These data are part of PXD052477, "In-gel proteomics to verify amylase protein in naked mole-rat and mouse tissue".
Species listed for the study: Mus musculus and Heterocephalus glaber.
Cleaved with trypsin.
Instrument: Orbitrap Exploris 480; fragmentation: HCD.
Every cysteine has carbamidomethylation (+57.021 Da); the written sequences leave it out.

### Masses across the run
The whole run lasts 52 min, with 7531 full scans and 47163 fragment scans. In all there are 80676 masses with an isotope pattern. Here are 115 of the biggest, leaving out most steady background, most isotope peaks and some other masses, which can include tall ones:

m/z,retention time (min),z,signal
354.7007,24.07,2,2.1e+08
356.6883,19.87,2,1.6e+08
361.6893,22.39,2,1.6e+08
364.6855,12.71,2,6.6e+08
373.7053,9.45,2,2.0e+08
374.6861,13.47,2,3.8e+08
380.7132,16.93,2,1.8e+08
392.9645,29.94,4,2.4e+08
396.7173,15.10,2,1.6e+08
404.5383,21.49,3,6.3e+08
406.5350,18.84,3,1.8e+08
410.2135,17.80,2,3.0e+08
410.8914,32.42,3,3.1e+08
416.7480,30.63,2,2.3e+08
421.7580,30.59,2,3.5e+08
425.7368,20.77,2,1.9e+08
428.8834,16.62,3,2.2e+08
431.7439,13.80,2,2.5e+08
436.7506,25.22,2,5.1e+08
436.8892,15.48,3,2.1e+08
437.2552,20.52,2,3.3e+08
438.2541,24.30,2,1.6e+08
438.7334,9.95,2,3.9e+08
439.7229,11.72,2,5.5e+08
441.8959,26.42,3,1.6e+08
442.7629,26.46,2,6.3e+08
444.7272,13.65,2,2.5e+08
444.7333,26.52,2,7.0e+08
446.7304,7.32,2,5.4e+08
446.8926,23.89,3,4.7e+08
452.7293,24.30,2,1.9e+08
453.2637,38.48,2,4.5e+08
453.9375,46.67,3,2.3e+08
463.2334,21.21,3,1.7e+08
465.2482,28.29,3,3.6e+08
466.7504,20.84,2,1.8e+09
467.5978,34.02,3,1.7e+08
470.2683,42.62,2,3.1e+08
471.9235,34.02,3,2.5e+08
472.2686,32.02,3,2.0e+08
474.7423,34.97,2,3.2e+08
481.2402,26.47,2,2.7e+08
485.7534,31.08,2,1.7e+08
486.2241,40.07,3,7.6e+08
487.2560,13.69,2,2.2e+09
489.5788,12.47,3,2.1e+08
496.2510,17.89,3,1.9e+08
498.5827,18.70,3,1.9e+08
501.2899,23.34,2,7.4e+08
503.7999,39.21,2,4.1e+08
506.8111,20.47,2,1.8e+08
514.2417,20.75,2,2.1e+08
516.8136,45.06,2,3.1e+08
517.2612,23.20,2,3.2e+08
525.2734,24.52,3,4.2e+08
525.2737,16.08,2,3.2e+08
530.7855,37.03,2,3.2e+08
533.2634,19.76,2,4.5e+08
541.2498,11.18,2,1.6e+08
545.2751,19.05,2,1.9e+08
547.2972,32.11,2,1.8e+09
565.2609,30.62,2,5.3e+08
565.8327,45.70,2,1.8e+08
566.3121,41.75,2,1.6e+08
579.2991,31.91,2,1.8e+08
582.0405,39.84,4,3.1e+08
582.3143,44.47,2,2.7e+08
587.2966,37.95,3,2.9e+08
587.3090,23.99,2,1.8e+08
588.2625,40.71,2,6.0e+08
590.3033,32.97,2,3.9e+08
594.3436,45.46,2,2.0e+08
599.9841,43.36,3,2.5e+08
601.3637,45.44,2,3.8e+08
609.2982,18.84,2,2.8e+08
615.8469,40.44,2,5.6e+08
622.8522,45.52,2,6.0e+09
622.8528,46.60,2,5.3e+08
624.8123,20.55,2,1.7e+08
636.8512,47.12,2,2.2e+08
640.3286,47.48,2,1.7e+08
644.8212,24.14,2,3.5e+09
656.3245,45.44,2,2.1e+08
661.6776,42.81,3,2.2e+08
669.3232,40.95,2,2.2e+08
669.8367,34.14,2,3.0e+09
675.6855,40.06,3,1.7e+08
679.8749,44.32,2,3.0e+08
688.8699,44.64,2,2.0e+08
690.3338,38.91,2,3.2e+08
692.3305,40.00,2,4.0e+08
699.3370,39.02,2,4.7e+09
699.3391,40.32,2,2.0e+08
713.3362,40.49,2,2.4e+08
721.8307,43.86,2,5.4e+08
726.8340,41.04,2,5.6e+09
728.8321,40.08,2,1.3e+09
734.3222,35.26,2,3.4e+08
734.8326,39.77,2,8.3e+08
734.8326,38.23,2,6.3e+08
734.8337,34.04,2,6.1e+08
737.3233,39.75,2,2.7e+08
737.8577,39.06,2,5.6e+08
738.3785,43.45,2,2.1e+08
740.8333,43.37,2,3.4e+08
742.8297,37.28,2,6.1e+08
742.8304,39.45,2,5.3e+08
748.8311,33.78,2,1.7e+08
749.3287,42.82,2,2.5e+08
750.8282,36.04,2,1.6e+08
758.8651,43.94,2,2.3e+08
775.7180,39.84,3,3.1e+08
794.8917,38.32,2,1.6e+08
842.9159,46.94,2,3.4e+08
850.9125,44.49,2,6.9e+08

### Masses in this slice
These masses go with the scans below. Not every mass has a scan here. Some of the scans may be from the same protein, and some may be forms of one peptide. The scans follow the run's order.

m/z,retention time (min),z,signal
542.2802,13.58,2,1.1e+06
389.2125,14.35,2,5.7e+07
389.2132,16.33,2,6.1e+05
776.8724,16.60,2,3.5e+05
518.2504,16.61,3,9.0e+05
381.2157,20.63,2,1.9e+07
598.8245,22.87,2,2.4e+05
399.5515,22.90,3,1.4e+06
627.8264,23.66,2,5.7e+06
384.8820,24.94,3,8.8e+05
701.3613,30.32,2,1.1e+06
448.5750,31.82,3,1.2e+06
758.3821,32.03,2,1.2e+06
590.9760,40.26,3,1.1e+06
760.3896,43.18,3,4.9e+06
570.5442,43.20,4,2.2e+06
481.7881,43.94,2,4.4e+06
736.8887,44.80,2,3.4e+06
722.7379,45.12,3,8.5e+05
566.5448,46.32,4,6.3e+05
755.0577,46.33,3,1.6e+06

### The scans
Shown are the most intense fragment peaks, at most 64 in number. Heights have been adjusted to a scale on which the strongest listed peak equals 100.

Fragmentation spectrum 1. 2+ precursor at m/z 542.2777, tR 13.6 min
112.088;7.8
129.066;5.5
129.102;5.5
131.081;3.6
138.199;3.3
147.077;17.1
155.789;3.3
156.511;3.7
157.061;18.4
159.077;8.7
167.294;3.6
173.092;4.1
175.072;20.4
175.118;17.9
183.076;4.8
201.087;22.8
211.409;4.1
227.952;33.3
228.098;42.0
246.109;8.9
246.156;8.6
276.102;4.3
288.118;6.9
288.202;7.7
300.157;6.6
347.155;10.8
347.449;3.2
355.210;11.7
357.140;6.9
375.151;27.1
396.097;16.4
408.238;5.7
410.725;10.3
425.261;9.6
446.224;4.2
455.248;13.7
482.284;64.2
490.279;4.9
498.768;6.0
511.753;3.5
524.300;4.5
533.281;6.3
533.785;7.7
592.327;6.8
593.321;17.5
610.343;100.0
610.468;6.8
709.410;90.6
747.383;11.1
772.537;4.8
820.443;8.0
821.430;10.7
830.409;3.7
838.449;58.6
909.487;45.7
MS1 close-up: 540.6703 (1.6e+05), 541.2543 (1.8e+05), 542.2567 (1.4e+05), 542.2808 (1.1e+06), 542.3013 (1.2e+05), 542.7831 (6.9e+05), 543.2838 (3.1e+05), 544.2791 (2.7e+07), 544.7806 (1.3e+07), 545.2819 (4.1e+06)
Possible sequences:
1. SSAEVQGHLR [90%]
Source protein: Ketimine reductase mu-crystallin (Crym, G5BV92, Heterocephalus glaber)
Peak identities:
112.088  immonium R-NH3
131.081  int SA-CO
147.077  a2
157.061  b2-H2O
159.077  int SA
173.092  int AE-CO
175.072  b2
175.118  y1
183.076  int AE-H2O
201.087  int AE
228.098  b3-H2O
246.109  b3
288.118  int SAE
288.202  y2
300.157  int AEV
347.155  a4
355.210  y6^2+
357.140  b4-H2O
375.151  b4
408.238  y3-NH3
410.725  y7-H2O^2+
425.261  y3
446.224  b9-H2O^2+
455.248  y8^2+
482.284  y4
498.768  y9^2+
533.281  parent-H2O^2+
533.785  parent-H2O^2+ 13C
593.321  y5-NH3
610.343  y5
709.410  y6
820.443  y7-H2O
821.430  y7-NH3
838.449  y7
909.487  y8

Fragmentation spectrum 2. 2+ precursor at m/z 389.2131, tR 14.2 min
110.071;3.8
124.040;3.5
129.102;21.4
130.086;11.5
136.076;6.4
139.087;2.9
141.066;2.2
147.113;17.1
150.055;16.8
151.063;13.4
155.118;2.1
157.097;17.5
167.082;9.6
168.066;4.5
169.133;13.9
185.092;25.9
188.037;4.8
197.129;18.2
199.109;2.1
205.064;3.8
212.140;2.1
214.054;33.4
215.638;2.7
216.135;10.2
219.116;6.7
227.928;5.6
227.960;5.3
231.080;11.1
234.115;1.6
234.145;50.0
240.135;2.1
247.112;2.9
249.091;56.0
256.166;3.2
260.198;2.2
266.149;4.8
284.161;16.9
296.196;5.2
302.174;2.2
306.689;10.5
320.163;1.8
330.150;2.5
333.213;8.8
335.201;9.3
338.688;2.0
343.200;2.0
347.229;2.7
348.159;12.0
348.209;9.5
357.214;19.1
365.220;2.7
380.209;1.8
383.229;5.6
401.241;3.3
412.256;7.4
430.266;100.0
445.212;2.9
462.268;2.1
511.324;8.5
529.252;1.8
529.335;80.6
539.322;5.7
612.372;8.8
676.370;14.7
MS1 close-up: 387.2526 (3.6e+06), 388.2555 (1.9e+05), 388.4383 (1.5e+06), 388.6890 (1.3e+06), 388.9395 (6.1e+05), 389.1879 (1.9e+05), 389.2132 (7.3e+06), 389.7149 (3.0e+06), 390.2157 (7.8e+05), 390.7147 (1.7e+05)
Possible sequences:
1. TM(+15.99)VPVSK [99%]
Source protein: Ketimine reductase mu-crystallin (Crym, G5BV92, Heterocephalus glaber)
Peak identities:
129.102  y1-H2O
130.086  y1-NH3
147.113  y1
169.133  int VP-CO
185.092  b2-CH4SO
197.129  int VP
215.638  y4^2+
216.135  y2-H2O
219.116  int M(+15.99)V-CO
231.080  b2-H2O
234.145  y2
247.112  int M(+15.99)V
249.091  b2
256.166  y5-H2O^2+
284.161  b3-CH4SO
296.196  int VPV
306.689  y6-CH4SO^2+
320.163  a3
330.150  b3-H2O
333.213  y3
338.688  y6^2+
348.159  b3
357.214  parent-CH4SO^2+
380.209  parent-H2O^2+
383.229  int VPVS
412.256  y4-H2O
430.266  y4
445.212  b4
511.324  y5-H2O
529.335  y5
612.372  y6-CH4SO
676.370  y6

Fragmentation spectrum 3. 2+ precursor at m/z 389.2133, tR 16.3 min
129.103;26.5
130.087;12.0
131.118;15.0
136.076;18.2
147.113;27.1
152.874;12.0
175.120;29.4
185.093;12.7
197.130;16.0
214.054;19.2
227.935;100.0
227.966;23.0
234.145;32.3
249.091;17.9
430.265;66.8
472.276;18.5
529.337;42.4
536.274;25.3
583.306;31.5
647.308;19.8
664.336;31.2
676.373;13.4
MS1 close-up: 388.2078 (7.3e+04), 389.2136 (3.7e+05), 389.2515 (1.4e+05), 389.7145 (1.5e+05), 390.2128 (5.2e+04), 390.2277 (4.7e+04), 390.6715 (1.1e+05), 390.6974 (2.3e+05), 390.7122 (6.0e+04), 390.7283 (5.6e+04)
The same precursor as scan 2, but 2 min later. Shared peaks include that scan's b2, y1, y2, y4, y5 and y6.
Possible sequences:
1. TM(+15.99)VPVSK [99%]
Source protein: Ketimine reductase mu-crystallin (Crym, G5BV92, Heterocephalus glaber)
Peak identities:
129.103  y1-H2O
130.087  y1-NH3
147.113  y1
185.093  b2-CH4SO
234.145  y2
249.091  b2
430.265  y4
529.337  y5
676.373  y6

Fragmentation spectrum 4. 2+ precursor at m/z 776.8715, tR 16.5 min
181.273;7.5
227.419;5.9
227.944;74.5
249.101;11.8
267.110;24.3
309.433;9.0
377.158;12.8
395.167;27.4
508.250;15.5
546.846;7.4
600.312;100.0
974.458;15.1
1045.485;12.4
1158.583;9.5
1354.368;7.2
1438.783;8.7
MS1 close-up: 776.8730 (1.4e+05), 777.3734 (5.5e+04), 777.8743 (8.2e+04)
Possible sequences:
1. EHQLASATDPPSGSR [90%]
Source protein: Sjoegren syndrome/scleroderma autoantigen 1 (Sssca1, G5B6K4, Heterocephalus glaber)
Peak identities:
249.101  b2-H2O
267.110  b2
377.158  b3-H2O
395.167  b3
508.250  b4
600.312  y6
974.458  y10
1045.485  y11
1158.583  y12

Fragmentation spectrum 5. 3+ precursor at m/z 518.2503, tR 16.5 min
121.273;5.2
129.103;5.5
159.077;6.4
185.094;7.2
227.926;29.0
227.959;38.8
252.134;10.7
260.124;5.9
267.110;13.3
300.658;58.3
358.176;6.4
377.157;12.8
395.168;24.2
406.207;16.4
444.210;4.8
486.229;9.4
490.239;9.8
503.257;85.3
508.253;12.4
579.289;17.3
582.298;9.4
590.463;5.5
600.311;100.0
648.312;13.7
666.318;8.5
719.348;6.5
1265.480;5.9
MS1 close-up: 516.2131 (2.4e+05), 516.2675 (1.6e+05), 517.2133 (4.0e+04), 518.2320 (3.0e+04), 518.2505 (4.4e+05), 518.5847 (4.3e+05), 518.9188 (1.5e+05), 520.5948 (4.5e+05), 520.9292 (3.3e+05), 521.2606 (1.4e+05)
The same neutral mass as scan 4, in a different charge state and at about the same time. The peaks in common include that scan's b2, b3, b4 and y6.
Possible sequences:
1. EHQLASATDPPSGSR [99%]
Source protein: Sjoegren syndrome/scleroderma autoantigen 1 (Sssca1, G5B6K4, Heterocephalus glaber)
Peak identities:
159.077  int AS
185.094  int PS
252.134  y5^2+
260.124  int SAT
267.110  b2
300.658  y6^2+
358.176  y7^2+
377.157  b3-H2O
395.168  b3
406.207  y4
444.210  y9^2+
486.229  y5-NH3
490.239  b4-H2O
503.257  y5
508.253  b4
579.289  b5
582.298  y6-H2O
600.311  y6
648.312  b6-H2O
666.318  b6
719.348  b7-H2O

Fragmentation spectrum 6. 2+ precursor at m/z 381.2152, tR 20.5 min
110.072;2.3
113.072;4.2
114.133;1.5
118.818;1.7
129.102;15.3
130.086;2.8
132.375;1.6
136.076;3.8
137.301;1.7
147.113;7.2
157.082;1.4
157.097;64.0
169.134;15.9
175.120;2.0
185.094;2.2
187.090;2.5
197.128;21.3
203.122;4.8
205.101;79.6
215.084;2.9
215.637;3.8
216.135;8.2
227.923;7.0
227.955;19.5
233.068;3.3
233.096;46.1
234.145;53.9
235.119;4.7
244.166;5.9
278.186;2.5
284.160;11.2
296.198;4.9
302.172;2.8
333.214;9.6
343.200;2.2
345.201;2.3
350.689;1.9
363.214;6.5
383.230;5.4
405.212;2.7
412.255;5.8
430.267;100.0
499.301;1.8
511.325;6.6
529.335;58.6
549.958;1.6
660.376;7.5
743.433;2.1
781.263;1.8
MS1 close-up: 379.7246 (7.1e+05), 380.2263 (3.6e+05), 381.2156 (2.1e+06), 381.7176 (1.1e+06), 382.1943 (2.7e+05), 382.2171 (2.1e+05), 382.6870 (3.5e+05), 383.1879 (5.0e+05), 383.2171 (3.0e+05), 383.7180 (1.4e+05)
Relative to scan 2, the neutral mass is about 16.00 Da lighter. Recurring here: scan 2's y1, y2, y3, y4, y4^2+ and y5. Shifted by that mass: scan 2's b2 to 233.096, y6 to 660.376.
Possible sequences:
1. TMVPVSK [99%]
Source protein: Ketimine reductase mu-crystallin (Crym, G5BV92, Heterocephalus glaber)
Peak identities:
129.102  y1-H2O
130.086  y1-NH3
147.113  y1
169.134  int VP-CO
197.128  int VP
205.101  a2
215.084  b2-H2O
215.637  y4^2+
216.135  y2-H2O
233.096  b2
234.145  y2
284.160  int PVS
296.198  int VPV
333.214  y3
383.230  int VPVS
412.255  y4-H2O
430.267  y4
511.325  y5-H2O
529.335  y5
660.376  y6

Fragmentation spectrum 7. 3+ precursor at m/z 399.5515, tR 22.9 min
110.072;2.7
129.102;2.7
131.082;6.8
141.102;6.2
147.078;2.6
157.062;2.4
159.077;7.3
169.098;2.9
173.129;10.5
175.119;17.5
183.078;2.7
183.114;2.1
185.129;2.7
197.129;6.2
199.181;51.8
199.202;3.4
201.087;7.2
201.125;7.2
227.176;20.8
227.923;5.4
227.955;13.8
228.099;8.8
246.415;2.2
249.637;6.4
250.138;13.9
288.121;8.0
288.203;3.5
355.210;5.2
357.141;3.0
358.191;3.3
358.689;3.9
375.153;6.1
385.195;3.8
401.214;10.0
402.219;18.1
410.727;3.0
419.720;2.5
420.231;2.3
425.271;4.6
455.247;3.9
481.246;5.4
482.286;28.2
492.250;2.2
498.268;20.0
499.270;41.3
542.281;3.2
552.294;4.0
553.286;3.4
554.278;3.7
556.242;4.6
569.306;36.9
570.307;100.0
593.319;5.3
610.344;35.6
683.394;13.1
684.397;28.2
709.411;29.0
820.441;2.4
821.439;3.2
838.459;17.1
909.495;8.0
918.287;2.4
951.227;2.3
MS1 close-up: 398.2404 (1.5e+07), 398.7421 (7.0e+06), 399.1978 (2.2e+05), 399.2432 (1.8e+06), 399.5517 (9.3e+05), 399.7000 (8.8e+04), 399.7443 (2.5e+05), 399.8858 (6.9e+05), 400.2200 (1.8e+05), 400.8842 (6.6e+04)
Against scan 1, the neutral mass is about 113.09 Da heavier. The peaks in common include that scan's y2, y4, y5, y6, y6^2+, y7, y8 and y8^2+.
Possible sequences:
1. LSSAEVQGHLR [99%]
Source protein: Ketimine reductase mu-crystallin (Crym, G5BV92, Heterocephalus glaber)
Peak identities:
110.072  immonium H
173.129  a2
175.119  y1
183.114  b2-H2O
201.125  b2
288.121  int SAE
288.203  y2
355.210  y6^2+
375.153  int SSAE
410.727  y7-H2O^2+
455.247  y8^2+
482.286  y4
542.281  y10^2+
593.319  y5-NH3
610.344  y5
709.411  y6
820.441  y7-H2O
821.439  y7-NH3
838.459  y7
909.495  y8

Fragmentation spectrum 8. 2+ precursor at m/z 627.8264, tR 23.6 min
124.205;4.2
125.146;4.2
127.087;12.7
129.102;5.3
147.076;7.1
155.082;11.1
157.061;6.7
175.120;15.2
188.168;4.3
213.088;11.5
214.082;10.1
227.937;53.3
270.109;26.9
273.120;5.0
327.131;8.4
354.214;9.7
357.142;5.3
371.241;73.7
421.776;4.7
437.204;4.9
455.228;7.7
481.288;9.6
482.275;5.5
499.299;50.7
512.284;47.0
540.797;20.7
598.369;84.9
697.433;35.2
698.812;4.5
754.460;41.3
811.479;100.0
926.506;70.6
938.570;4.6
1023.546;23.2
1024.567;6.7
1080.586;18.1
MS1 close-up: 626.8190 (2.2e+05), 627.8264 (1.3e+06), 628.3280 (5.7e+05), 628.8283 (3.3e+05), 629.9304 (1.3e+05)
Possible sequences:
1. SSGPDGGVVQPVR [99%]
Source protein: Ketimine reductase mu-crystallin (Crym, G5BV92, Heterocephalus glaber)
Peak identities:
127.087  int GP-CO
147.076  a2
155.082  int GP
157.061  b2-H2O
175.120  y1
213.088  int PD
214.082  b3-H2O
270.109  int GPD
327.131  int GPDG
354.214  y3-NH3
357.142  int SGPD
371.241  y3
481.288  y4-H2O
482.275  y4-NH3
499.299  y4
512.284  y10^2+
540.797  y11^2+
598.369  y5
697.433  y6
754.460  y7
811.479  y8
926.506  y9
1080.586  y11

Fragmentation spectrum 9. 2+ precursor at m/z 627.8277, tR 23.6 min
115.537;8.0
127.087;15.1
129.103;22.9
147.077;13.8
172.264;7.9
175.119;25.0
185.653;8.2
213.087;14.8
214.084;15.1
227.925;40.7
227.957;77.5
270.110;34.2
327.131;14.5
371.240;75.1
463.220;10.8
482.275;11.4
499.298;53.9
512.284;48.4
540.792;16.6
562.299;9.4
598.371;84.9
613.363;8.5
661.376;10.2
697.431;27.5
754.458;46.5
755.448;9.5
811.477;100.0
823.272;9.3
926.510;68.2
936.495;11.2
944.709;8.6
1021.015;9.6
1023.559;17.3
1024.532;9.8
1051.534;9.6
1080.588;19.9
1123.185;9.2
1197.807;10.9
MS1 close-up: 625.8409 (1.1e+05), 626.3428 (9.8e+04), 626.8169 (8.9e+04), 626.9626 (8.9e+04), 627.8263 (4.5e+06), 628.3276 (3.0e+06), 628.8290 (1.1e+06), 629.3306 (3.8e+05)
The same precursor as scan 8 and at about the same time. Shared peaks include that scan's y5, y6, y7, y8, y9, y10^2+, y11 and y11^2+.
Possible sequences:
1. SSGPDGGVVQPVR [99%]
Source protein: Ketimine reductase mu-crystallin (Crym, G5BV92, Heterocephalus glaber)
Peak identities:
147.077  a2
175.119  y1
213.087  int PD
214.084  b3-H2O
270.110  int GPD
327.131  int GPDG
371.240  y3
482.275  y4-NH3
499.298  y4
512.284  y10^2+
540.792  y11^2+
598.371  y5
697.431  y6
754.458  y7
811.477  y8
926.510  y9
1023.559  y10
1080.588  y11

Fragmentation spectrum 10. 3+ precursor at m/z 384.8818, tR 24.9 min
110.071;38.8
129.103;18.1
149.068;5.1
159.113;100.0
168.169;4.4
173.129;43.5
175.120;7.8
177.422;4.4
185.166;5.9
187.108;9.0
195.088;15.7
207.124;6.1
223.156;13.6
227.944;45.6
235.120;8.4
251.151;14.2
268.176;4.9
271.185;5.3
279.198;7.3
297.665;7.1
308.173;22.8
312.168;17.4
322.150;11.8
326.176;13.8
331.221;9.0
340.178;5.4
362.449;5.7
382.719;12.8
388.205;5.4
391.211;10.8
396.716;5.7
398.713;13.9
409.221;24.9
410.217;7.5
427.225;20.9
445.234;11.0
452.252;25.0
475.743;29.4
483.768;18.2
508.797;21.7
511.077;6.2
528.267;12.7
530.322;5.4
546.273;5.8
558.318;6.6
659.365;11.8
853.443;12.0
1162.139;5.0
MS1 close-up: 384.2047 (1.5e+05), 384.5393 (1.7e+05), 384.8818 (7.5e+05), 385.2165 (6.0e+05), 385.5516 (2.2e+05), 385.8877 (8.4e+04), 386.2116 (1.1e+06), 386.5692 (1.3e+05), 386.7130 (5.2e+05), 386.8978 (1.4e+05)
Possible sequences:
1. SVIGHLHPHGV [99%]
Source protein: Isocitrate dehydrogenase [NAD] subunit, mitochondrial (IDH3B, A0A0P6JA64, Heterocephalus glaber)
Peak identities:
110.071  immonium H
159.113  a2
187.108  b2
308.173  int IGH
312.168  y3
391.211  y4-H2O
398.713  y7^2+
409.221  y4
427.225  y8^2+
445.234  int GHLH
483.768  y9^2+
546.273  y5
659.365  y6
853.443  y8

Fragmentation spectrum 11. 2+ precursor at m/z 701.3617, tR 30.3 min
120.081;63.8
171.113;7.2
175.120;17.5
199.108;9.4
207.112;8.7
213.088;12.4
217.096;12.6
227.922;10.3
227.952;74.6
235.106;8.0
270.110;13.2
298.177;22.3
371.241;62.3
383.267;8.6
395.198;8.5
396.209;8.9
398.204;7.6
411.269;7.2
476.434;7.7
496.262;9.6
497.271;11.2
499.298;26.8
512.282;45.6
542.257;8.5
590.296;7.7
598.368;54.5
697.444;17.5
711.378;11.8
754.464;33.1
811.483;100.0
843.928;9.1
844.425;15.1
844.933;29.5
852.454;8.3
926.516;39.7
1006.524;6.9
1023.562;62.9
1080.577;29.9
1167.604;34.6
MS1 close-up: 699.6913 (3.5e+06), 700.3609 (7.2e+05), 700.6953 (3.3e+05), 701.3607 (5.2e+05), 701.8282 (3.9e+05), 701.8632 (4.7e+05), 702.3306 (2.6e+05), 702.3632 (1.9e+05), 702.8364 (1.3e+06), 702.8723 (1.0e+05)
Against scan 9, this peptide measures about 147.07 Da heavier. Shared peaks include scan 9's y5, y6, y7, y8, y9, y10, y10^2+ and y11.
Possible sequences:
1. FSSGPDGGVVQPVR [99%]
Source protein: Ketimine reductase mu-crystallin (Crym, G5BV92, Heterocephalus glaber)
Peak identities:
120.081  immonium F
175.120  y1
207.112  a2
213.088  int PD
217.096  b2-H2O
235.106  b2
270.110  int GPD
371.241  y3
499.298  y4
512.282  y10^2+
598.368  y5
697.444  y6
754.464  y7
811.483  y8
926.516  y9
1006.524  y10-NH3
1023.562  y10
1080.577  y11
1167.604  y12

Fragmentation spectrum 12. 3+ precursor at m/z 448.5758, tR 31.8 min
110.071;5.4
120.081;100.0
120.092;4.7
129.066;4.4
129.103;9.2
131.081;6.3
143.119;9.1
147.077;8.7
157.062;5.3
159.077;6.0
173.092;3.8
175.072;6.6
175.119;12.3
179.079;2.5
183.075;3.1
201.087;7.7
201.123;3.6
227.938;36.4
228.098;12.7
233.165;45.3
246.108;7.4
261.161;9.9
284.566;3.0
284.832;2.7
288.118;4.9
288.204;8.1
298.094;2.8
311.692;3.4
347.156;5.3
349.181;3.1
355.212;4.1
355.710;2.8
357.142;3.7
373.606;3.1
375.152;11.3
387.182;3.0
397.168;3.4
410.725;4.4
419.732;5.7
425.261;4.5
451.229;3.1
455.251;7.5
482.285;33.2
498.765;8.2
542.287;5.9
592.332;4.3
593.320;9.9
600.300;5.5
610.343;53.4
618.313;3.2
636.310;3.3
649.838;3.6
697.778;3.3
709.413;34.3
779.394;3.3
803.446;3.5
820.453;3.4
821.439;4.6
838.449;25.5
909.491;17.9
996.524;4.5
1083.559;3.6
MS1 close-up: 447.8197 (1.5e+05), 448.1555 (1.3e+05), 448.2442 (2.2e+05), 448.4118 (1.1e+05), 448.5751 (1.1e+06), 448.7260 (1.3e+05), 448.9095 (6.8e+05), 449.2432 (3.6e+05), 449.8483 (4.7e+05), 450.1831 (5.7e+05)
Compared with scan 7, this peptide measures about 147.07 Da heavier. Shared peaks include that scan's y4, y5, y6, y6^2+, y7, y8, y8^2+ and y10^2+.
Possible sequences:
1. FLSSAEVQGHLR [99%]
Source protein: Ketimine reductase mu-crystallin (Crym, G5BV92, Heterocephalus glaber)
Peak identities:
110.071  immonium H
120.081  immonium F
131.081  int SA-CO
147.077  int SS-CO
157.062  int SS-H2O
159.077  int SA
173.092  int AE-CO
175.072  int SS
175.119  y1
183.075  int AE-H2O
201.087  int AE
201.123  int LS
228.098  int SSA-H2O
233.165  a2
246.108  int SSA
261.161  b2
288.118  int SAE
288.204  y2
355.212  y6^2+
375.152  int SSAE
410.725  y7-H2O^2+
419.732  y7^2+
425.261  y3
455.251  y8^2+
482.285  y4
498.765  y9^2+
542.287  y10^2+
593.320  y5-NH3
610.343  y5
709.413  y6
820.453  y7-H2O
821.439  y7-NH3
838.449  y7
909.491  y8
996.524  y9
1083.559  y10

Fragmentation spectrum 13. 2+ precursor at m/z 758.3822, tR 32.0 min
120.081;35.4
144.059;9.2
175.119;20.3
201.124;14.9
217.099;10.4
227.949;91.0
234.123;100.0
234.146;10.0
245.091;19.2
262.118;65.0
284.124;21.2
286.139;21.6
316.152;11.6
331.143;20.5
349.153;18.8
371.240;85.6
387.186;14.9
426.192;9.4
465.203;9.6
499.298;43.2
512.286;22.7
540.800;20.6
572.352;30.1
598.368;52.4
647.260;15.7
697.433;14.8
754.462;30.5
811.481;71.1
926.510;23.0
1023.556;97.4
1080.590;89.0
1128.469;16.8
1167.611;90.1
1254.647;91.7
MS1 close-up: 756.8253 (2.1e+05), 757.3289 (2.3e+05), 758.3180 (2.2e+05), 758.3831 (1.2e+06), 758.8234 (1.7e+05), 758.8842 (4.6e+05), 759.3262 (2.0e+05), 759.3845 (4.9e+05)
Compared with scan 11, the neutral mass is about 114.04 Da heavier. The peaks in common include that scan's y6, y7, y8, y9, y10, y10^2+, y11 and y12. Shifted by that mass: scan 11's b2 to 349.153 (b3 here).
Possible sequences:
1. NFSSGPDGGVVQPVR [99%]
Source protein: Ketimine reductase mu-crystallin (Crym, G5BV92, Heterocephalus glaber)
Peak identities:
120.081  immonium F
175.119  y1
234.123  a2
245.091  b2-NH3
262.118  b2
331.143  b3-H2O
349.153  b3
371.240  y3
499.298  y4
512.286  y10^2+
540.800  y11^2+
598.368  y5
697.433  y6
754.462  y7
811.481  y8
926.510  y9
1023.556  y10
1080.590  y11
1167.611  y12
1254.647  y13

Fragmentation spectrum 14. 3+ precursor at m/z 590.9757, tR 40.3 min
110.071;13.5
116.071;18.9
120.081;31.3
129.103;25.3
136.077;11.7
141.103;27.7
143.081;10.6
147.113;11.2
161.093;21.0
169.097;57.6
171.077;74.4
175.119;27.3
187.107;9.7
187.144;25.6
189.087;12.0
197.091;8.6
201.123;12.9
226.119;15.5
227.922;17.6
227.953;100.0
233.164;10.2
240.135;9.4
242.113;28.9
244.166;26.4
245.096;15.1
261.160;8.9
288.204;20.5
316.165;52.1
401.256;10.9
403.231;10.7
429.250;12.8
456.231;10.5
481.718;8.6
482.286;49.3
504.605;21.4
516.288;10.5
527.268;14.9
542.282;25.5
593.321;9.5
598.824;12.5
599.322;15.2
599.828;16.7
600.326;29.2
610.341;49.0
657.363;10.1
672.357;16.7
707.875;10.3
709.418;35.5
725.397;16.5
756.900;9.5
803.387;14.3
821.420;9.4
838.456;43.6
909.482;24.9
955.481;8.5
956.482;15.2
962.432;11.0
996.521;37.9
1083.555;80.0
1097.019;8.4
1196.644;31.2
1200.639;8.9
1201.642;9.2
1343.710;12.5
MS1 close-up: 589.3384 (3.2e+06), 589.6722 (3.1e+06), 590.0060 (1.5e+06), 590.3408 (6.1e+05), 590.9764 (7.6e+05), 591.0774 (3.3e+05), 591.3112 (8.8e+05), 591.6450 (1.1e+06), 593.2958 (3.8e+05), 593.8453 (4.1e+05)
Relative to scan 12, the neutral mass is about 427.20 Da heavier. The peaks in common include that scan's y4, y5, y6, y7, y8, y9, y10 and y10^2+.
Possible sequences:
1. STAPAFLSSAEVQGHLR [99%]
Source protein: Ketimine reductase mu-crystallin (Crym, G5BV92, Heterocephalus glaber)
Peak identities:
110.071  immonium H
120.081  immonium F
141.103  int AP-CO
161.093  a2
169.097  int AP
171.077  b2-H2O
175.119  y1
189.087  b2
201.123  int LS
233.164  int FL-CO
240.135  int APA
242.113  b3-H2O
261.160  int FL
288.204  y2
316.165  int PAF
429.250  int PAFL
482.286  y4
504.605  y14^3+
542.282  y10^2+
593.321  y5-NH3
598.824  y11^2+
599.322  y11^2+ 13C
599.828  y11^2+ 13C2
610.341  y5
672.357  y12^2+
707.875  y13^2+
709.418  y6
821.420  y7-NH3
838.456  y7
909.482  y8
996.521  y9
1083.555  y10
1196.644  y11
1343.710  y12

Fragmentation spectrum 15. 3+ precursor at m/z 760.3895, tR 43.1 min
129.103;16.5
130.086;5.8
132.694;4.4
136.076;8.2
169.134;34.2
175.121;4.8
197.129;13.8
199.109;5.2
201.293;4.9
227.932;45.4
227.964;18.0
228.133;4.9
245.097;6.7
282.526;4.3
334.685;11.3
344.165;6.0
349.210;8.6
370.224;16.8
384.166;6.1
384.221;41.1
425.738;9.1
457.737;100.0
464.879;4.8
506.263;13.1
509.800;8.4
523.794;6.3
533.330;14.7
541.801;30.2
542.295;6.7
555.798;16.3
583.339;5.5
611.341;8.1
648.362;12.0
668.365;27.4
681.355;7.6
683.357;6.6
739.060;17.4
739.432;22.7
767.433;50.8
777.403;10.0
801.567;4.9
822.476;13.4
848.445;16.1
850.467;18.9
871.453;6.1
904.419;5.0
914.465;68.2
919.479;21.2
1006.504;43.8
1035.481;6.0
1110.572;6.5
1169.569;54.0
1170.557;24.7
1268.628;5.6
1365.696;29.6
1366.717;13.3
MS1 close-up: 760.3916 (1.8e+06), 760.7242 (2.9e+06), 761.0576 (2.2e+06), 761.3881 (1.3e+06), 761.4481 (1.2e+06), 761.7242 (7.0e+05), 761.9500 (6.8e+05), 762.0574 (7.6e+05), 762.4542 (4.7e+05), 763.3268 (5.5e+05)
Possible sequences:
1. HRGFLGVM(+15.99)PVYSAAEDALTTK [99%]
Source protein: Ketimine reductase mu-crystallin (Crym, G5BV92, Heterocephalus glaber)
Peak identities:
129.103  y1-H2O
130.086  y1-NH3
136.076  immonium Y
169.134  int PV-CO
197.129  int PV
245.097  int M(+15.99)P
334.685  b6^2+
344.165  int VM(+15.99)P
349.210  y3
384.221  b7^2+
457.737  b8^2+
506.263  b9^2+
533.330  y5
555.798  b10^2+
611.341  b5
648.362  y6
668.365  b6
683.357  y13^2+
739.060  parent-CH4SO^3+
739.432  a7
767.433  b7
777.403  y7
848.445  y8
850.467  b8-CH4SO
914.465  b8
919.479  y9
1006.504  y10
1110.572  b10
1169.569  y11
1268.628  y12
1365.696  y13

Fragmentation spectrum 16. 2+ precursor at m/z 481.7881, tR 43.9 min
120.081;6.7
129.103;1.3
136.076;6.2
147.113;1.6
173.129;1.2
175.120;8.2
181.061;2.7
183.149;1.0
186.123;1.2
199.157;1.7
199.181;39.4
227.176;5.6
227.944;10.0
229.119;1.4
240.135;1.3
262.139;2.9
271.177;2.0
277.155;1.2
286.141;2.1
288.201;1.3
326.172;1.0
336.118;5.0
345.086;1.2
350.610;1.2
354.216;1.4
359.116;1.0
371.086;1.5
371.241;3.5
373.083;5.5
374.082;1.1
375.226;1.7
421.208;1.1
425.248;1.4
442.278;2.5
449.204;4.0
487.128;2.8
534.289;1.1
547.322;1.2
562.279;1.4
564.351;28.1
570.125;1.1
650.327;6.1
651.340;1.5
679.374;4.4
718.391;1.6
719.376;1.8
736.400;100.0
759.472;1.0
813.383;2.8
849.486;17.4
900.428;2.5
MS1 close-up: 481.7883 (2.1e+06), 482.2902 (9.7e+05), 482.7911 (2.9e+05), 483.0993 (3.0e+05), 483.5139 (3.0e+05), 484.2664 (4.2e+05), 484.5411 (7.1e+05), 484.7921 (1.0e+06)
Possible sequences:
1. LIGDYLLR [99%]
Source protein: Sjoegren syndrome/scleroderma autoantigen 1 (Sssca1, G5B6K4, Heterocephalus glaber)
Peak identities:
136.076  immonium Y
175.120  y1
199.181  a2
227.176  b2
271.177  y2-NH3
277.155  int YL
286.141  int IGD
288.201  y2
336.118  int GDY
425.248  y7^2+
449.204  int IGDY
534.289  a5
547.322  y4-NH3
562.279  b5
564.351  y4
679.374  y5
718.391  y6-H2O
719.376  y6-NH3
736.400  y6
849.486  y7

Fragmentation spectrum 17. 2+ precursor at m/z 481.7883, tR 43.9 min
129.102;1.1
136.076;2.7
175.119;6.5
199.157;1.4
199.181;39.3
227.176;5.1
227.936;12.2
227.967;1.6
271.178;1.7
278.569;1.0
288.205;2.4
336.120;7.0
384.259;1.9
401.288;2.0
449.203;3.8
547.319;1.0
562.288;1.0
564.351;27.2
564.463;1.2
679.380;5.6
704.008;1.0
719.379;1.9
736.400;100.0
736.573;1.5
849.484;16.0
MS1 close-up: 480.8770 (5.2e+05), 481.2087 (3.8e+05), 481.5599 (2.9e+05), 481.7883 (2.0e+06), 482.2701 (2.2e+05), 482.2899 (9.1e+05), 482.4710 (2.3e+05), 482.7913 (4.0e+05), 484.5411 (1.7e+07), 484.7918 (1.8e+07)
The same precursor as scan 16 and at about the same time. Recurring here: that scan's b2, b5, y1, y2, y4, y5, y6 and y7.
Possible sequences:
1. LIGDYLLR [99%]
Source protein: Sjoegren syndrome/scleroderma autoantigen 1 (Sssca1, G5B6K4, Heterocephalus glaber)
Peak identities:
136.076  immonium Y
175.119  y1
199.181  a2
227.176  b2
271.178  y2-NH3
288.205  y2
336.120  int GDY
384.259  y3-NH3
401.288  y3
449.203  int IGDY
547.319  y4-NH3
562.288  b5
564.351  y4
679.380  y5
719.379  y6-NH3
736.400  y6
849.484  y7

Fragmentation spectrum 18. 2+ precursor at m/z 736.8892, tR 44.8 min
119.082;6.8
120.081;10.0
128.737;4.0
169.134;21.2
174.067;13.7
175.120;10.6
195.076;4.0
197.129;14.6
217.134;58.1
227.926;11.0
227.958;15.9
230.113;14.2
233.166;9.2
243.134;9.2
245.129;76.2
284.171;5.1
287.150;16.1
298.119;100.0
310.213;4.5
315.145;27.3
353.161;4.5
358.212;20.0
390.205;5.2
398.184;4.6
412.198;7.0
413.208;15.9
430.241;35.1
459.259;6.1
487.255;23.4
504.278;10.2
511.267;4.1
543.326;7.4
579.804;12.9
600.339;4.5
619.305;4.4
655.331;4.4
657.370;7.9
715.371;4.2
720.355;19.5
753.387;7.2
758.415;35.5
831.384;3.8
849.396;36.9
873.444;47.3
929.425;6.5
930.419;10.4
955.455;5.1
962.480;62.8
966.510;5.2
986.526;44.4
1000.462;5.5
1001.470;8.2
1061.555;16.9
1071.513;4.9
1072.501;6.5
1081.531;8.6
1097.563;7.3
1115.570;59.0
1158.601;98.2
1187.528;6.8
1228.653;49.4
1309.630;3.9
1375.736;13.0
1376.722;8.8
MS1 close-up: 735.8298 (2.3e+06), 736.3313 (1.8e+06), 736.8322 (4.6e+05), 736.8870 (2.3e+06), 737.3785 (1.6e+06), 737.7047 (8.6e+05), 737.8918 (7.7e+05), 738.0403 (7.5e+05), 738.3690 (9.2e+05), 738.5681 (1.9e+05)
Possible sequences:
1. PFIELDTNLPASR [99%]
Source protein: D-dopachrome decarboxylase (GW7_02134, G5AWY5, Heterocephalus glaber)
Peak identities:
120.081  immonium F
175.120  y1
217.134  a2
243.134  int IE
245.129  b2
358.212  b3
390.205  int FIE
430.241  y4
459.259  a4
487.255  b4
543.326  y5
600.339  b5
657.370  y6
715.371  b6
758.415  y7
873.444  y8
986.526  y9
1097.563  y10-H2O
1115.570  y10
1228.653  y11

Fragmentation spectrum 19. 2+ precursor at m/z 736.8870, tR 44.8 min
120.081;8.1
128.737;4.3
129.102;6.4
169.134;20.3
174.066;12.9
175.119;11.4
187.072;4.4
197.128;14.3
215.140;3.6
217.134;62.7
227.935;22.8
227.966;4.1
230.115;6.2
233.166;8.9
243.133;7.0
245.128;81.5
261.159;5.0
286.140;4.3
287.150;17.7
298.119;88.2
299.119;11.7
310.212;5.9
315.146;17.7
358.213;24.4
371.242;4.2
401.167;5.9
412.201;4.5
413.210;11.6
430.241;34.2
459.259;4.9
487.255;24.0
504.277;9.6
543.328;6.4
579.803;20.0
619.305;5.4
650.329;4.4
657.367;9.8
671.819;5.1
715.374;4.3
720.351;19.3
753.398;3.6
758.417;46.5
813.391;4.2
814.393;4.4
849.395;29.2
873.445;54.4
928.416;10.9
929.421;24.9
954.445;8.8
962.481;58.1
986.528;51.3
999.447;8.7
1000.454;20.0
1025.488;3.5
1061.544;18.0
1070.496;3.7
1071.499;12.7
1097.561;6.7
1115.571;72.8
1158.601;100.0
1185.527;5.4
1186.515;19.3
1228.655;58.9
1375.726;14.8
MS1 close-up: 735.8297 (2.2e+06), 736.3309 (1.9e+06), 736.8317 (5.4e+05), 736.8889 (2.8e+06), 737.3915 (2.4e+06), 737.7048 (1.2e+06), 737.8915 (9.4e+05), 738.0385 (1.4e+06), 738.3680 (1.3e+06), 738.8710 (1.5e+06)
The same precursor as scan 18 and at about the same time. The peaks in common include scan 18's y4, y5, y6, y7, y8, y9, y10 and y11.
Possible sequences:
1. PFIELDTNLPASR [90%]
Source protein: D-dopachrome decarboxylase (GW7_02134, G5AWY5, Heterocephalus glaber)
Peak identities:
120.081  immonium F
175.119  y1
215.140  int IE-CO
217.134  a2
233.166  int FI-CO
243.133  int IE
245.128  b2
261.159  int FI
358.213  b3
430.241  y4
459.259  a4
487.255  b4
543.328  y5
657.367  y6
715.374  b6
758.417  y7
873.445  y8
986.528  y9
1097.561  y10-H2O
1115.571  y10
1228.655  y11
1375.726  y12

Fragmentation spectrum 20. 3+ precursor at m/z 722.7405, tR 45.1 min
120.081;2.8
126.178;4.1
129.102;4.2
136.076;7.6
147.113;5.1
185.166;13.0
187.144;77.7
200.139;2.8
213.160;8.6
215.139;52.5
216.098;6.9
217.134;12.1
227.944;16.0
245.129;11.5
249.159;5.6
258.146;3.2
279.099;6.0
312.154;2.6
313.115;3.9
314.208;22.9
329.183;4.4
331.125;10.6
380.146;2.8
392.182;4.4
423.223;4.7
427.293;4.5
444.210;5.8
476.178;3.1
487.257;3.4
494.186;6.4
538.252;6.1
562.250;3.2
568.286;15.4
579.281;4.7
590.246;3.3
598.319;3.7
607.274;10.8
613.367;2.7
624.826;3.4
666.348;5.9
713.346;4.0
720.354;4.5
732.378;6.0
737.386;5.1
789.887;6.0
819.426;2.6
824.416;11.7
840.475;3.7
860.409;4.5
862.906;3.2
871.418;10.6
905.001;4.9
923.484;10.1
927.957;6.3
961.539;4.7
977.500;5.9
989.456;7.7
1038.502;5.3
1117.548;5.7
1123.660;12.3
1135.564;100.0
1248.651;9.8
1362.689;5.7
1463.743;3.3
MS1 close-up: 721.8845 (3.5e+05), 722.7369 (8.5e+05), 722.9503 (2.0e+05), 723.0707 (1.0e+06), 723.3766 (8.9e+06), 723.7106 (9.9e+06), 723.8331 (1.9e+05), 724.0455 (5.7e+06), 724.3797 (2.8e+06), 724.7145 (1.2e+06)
Compared with scan 18, the neutral mass is about 693.44 Da heavier. Shared peaks include scan 18's b2 and b4. Shifted by that mass: that scan's y4 to 1123.660 (y11 here).
Possible sequences:
1. PFIELDTNLPASRVPAGLQK [90%]
Source protein: D-dopachrome decarboxylase (GW7_02134, G5AWY5, Heterocephalus glaber)
Peak identities:
120.081  immonium F
129.102  y1-H2O
147.113  y1
217.134  a2
245.129  b2
258.146  y2-NH3
487.257  b4
613.367  y6
840.475  y16^2+
905.001  y17^2+
961.539  y18^2+
1123.660  y11

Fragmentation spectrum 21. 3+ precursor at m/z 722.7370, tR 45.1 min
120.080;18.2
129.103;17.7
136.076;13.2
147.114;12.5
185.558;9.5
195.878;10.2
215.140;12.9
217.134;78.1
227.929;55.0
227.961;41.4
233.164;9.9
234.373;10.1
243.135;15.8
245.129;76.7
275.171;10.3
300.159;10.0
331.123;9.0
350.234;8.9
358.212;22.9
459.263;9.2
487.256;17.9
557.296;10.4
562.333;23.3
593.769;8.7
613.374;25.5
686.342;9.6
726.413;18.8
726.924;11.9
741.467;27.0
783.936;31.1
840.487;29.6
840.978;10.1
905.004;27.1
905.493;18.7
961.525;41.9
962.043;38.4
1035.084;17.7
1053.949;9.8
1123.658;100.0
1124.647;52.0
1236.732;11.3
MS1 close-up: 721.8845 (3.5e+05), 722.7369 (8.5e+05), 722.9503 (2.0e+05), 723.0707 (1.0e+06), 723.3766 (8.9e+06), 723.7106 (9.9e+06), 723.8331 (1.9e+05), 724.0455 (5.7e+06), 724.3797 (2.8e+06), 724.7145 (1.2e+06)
Same precursor as scan 20 and at about the same time. Shared peaks include scan 20's b2, b4, y1, y6, y11, y16^2+, y17^2+ and y18^2+.
Possible sequences:
1. PFIELDTNLPASRVPAGLQK [99%]
Source protein: D-dopachrome decarboxylase (GW7_02134, G5AWY5, Heterocephalus glaber)
Peak identities:
120.080  immonium F
129.103  y1-H2O
147.114  y1
215.140  int IE-CO
217.134  a2
243.135  int IE
245.129  b2
275.171  y2
331.123  int DTN
358.212  b3
459.263  a4
487.256  b4
562.333  y11^2+
613.374  y6
726.413  y14^2+
783.936  y15^2+
840.487  y16^2+
905.004  y17^2+
961.525  y18^2+
1035.084  y19^2+
1123.658  y11
1236.732  y12

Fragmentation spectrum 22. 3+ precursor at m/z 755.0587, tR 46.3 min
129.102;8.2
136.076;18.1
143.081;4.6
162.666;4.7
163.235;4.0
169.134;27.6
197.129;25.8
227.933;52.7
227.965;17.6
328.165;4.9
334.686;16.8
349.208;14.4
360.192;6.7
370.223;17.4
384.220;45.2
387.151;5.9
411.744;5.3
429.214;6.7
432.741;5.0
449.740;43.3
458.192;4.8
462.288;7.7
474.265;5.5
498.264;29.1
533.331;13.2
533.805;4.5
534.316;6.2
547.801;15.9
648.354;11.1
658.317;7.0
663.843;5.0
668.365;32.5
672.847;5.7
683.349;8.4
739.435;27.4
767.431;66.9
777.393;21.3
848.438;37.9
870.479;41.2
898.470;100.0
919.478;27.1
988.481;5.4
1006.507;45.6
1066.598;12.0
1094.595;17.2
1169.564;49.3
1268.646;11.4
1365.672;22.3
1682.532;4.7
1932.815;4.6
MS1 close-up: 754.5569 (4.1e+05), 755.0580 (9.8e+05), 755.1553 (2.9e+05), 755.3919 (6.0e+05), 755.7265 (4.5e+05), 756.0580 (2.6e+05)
Compared with scan 15, the neutral mass is about 15.99 Da lighter. Recurring here: that scan's y7, y8, y9, y10, y11, y12, y13 and y13^2+. Moved by the same mass, divided by the ion's charge: scan 15's b8 to 898.470, b8^2+ to 449.740, b10 to 1094.595, b10^2+ to 547.801.
Possible sequences:
1. HRGFLGVMPVYSAAEDALTTK [99%]
Source protein: Ketimine reductase mu-crystallin (Crym, G5BV92, Heterocephalus glaber)
Peak identities:
129.102  y1-H2O
136.076  immonium Y
143.081  int AA
169.134  int PV-CO
197.129  int PV
334.686  b6^2+
349.208  y3
360.192  int PVY
384.220  b7^2+
387.151  int AAED
449.740  b8^2+
462.288  y4
498.264  b4
533.331  y5
547.801  b10^2+
648.354  y6
663.843  b12-H2O^2+
668.365  b6
672.847  b12^2+
683.349  y13^2+
739.435  a7
767.431  b7
777.393  y7
848.438  y8
870.479  a8
898.470  b8
919.478  y9
988.481  y10-H2O
1006.507  y10
1066.598  a10
1094.595  b10
1169.564  y11
1268.646  y12
1365.672  y13

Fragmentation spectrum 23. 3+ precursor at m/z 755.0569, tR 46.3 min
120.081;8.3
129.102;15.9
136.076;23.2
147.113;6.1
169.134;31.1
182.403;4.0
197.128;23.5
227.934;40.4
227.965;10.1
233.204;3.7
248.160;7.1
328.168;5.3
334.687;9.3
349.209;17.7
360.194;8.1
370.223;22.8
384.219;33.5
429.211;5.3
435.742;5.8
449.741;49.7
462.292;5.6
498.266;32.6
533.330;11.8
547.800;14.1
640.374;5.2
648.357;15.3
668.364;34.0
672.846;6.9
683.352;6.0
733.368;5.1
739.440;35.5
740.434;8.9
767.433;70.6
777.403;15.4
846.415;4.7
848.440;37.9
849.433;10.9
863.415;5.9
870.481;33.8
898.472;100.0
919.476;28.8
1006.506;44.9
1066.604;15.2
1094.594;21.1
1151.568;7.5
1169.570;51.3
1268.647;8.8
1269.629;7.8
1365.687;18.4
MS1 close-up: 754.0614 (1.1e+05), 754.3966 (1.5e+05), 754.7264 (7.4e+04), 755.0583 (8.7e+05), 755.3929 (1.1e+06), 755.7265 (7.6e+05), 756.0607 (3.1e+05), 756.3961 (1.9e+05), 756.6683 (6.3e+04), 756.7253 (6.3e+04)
Same precursor as scan 22 and at about the same time. Recurring here: scan 22's y7, y8, y9, y10, y11, y12, y13 and y13^2+.
Possible sequences:
1. HRGFLGVMPVYSAAEDALTTK [99%]
Source protein: Ketimine reductase mu-crystallin (Crym, G5BV92, Heterocephalus glaber)
Peak identities:
120.081  immonium F
129.102  y1-H2O
136.076  immonium Y
147.113  y1
169.134  int PV-CO
197.128  int PV
248.160  y2
328.168  int VMP
334.687  b6^2+
349.209  y3
360.194  int PVY
384.219  b7^2+
449.741  b8^2+
462.292  y4
533.330  y5
547.800  b10^2+
648.357  y6
668.364  b6
672.846  b12^2+
683.352  y13^2+
739.440  a7
767.433  b7
777.403  y7
848.440  y8
870.481  a8
898.472  b8
919.476  y9
1006.506  y10
1066.604  a10
1094.594  b10
1151.568  y11-H2O
1169.570  y11
1268.647  y12
1365.687  y13

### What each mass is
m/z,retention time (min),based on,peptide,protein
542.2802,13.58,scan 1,SSAEVQGHLR,Crym
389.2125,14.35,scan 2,TM(+15.99)VPVSK,Crym
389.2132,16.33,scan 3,TM(+15.99)VPVSK,Crym
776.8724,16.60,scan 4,EHQLASATDPPSGSR,Sssca1
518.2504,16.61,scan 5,EHQLASATDPPSGSR,Sssca1
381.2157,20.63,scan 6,TMVPVSK,Crym
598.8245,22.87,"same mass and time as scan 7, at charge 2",LSSAEVQGHLR,Crym
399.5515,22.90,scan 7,LSSAEVQGHLR,Crym
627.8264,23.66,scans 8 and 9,SSGPDGGVVQPVR,Crym
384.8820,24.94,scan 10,SVIGHLHPHGV,IDH3B
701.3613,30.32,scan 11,FSSGPDGGVVQPVR,Crym
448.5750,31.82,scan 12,FLSSAEVQGHLR,Crym
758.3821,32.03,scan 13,NFSSGPDGGVVQPVR,Crym
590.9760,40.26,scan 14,STAPAFLSSAEVQGHLR,Crym
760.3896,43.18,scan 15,HRGFLGVM(+15.99)PVYSAAEDALTTK,Crym
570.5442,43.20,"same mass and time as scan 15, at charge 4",HRGFLGVM(+15.99)PVYSAAEDALTTK,Crym
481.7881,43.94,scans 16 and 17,LIGDYLLR,Sssca1
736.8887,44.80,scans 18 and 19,PFIELDTNLPASR,D-dopachrome decarboxylase (G5AWY5)
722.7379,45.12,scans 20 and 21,PFIELDTNLPASRVPAGLQK,D-dopachrome decarboxylase (G5AWY5)
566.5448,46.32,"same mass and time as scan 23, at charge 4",HRGFLGVMPVYSAAEDALTTK,Crym
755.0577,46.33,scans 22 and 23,HRGFLGVMPVYSAAEDALTTK,Crym

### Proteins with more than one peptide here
- Scans 1, 2, 3, 6, 7, 8, 9, 11, 12, 13, 14, 15, 22 and 23: 9 peptides of Ketimine reductase mu-crystallin (Crym, G5BV92, Heterocephalus glaber). These scans cover residues 2-18 and 33-75 of its 314 residues.
- Scans 4, 5, 16 and 17: 2 peptides of Sjoegren syndrome/scleroderma autoantigen 1 (Sssca1, G5B6K4, Heterocephalus glaber). These scans cover residues 37-44 and 98-112 of its 199 residues.
- Scans 18, 19, 20 and 21: 2 peptides of D-dopachrome decarboxylase (GW7_02134, G5AWY5, Heterocephalus glaber). These scans cover residues 149-168 of its 265 residues.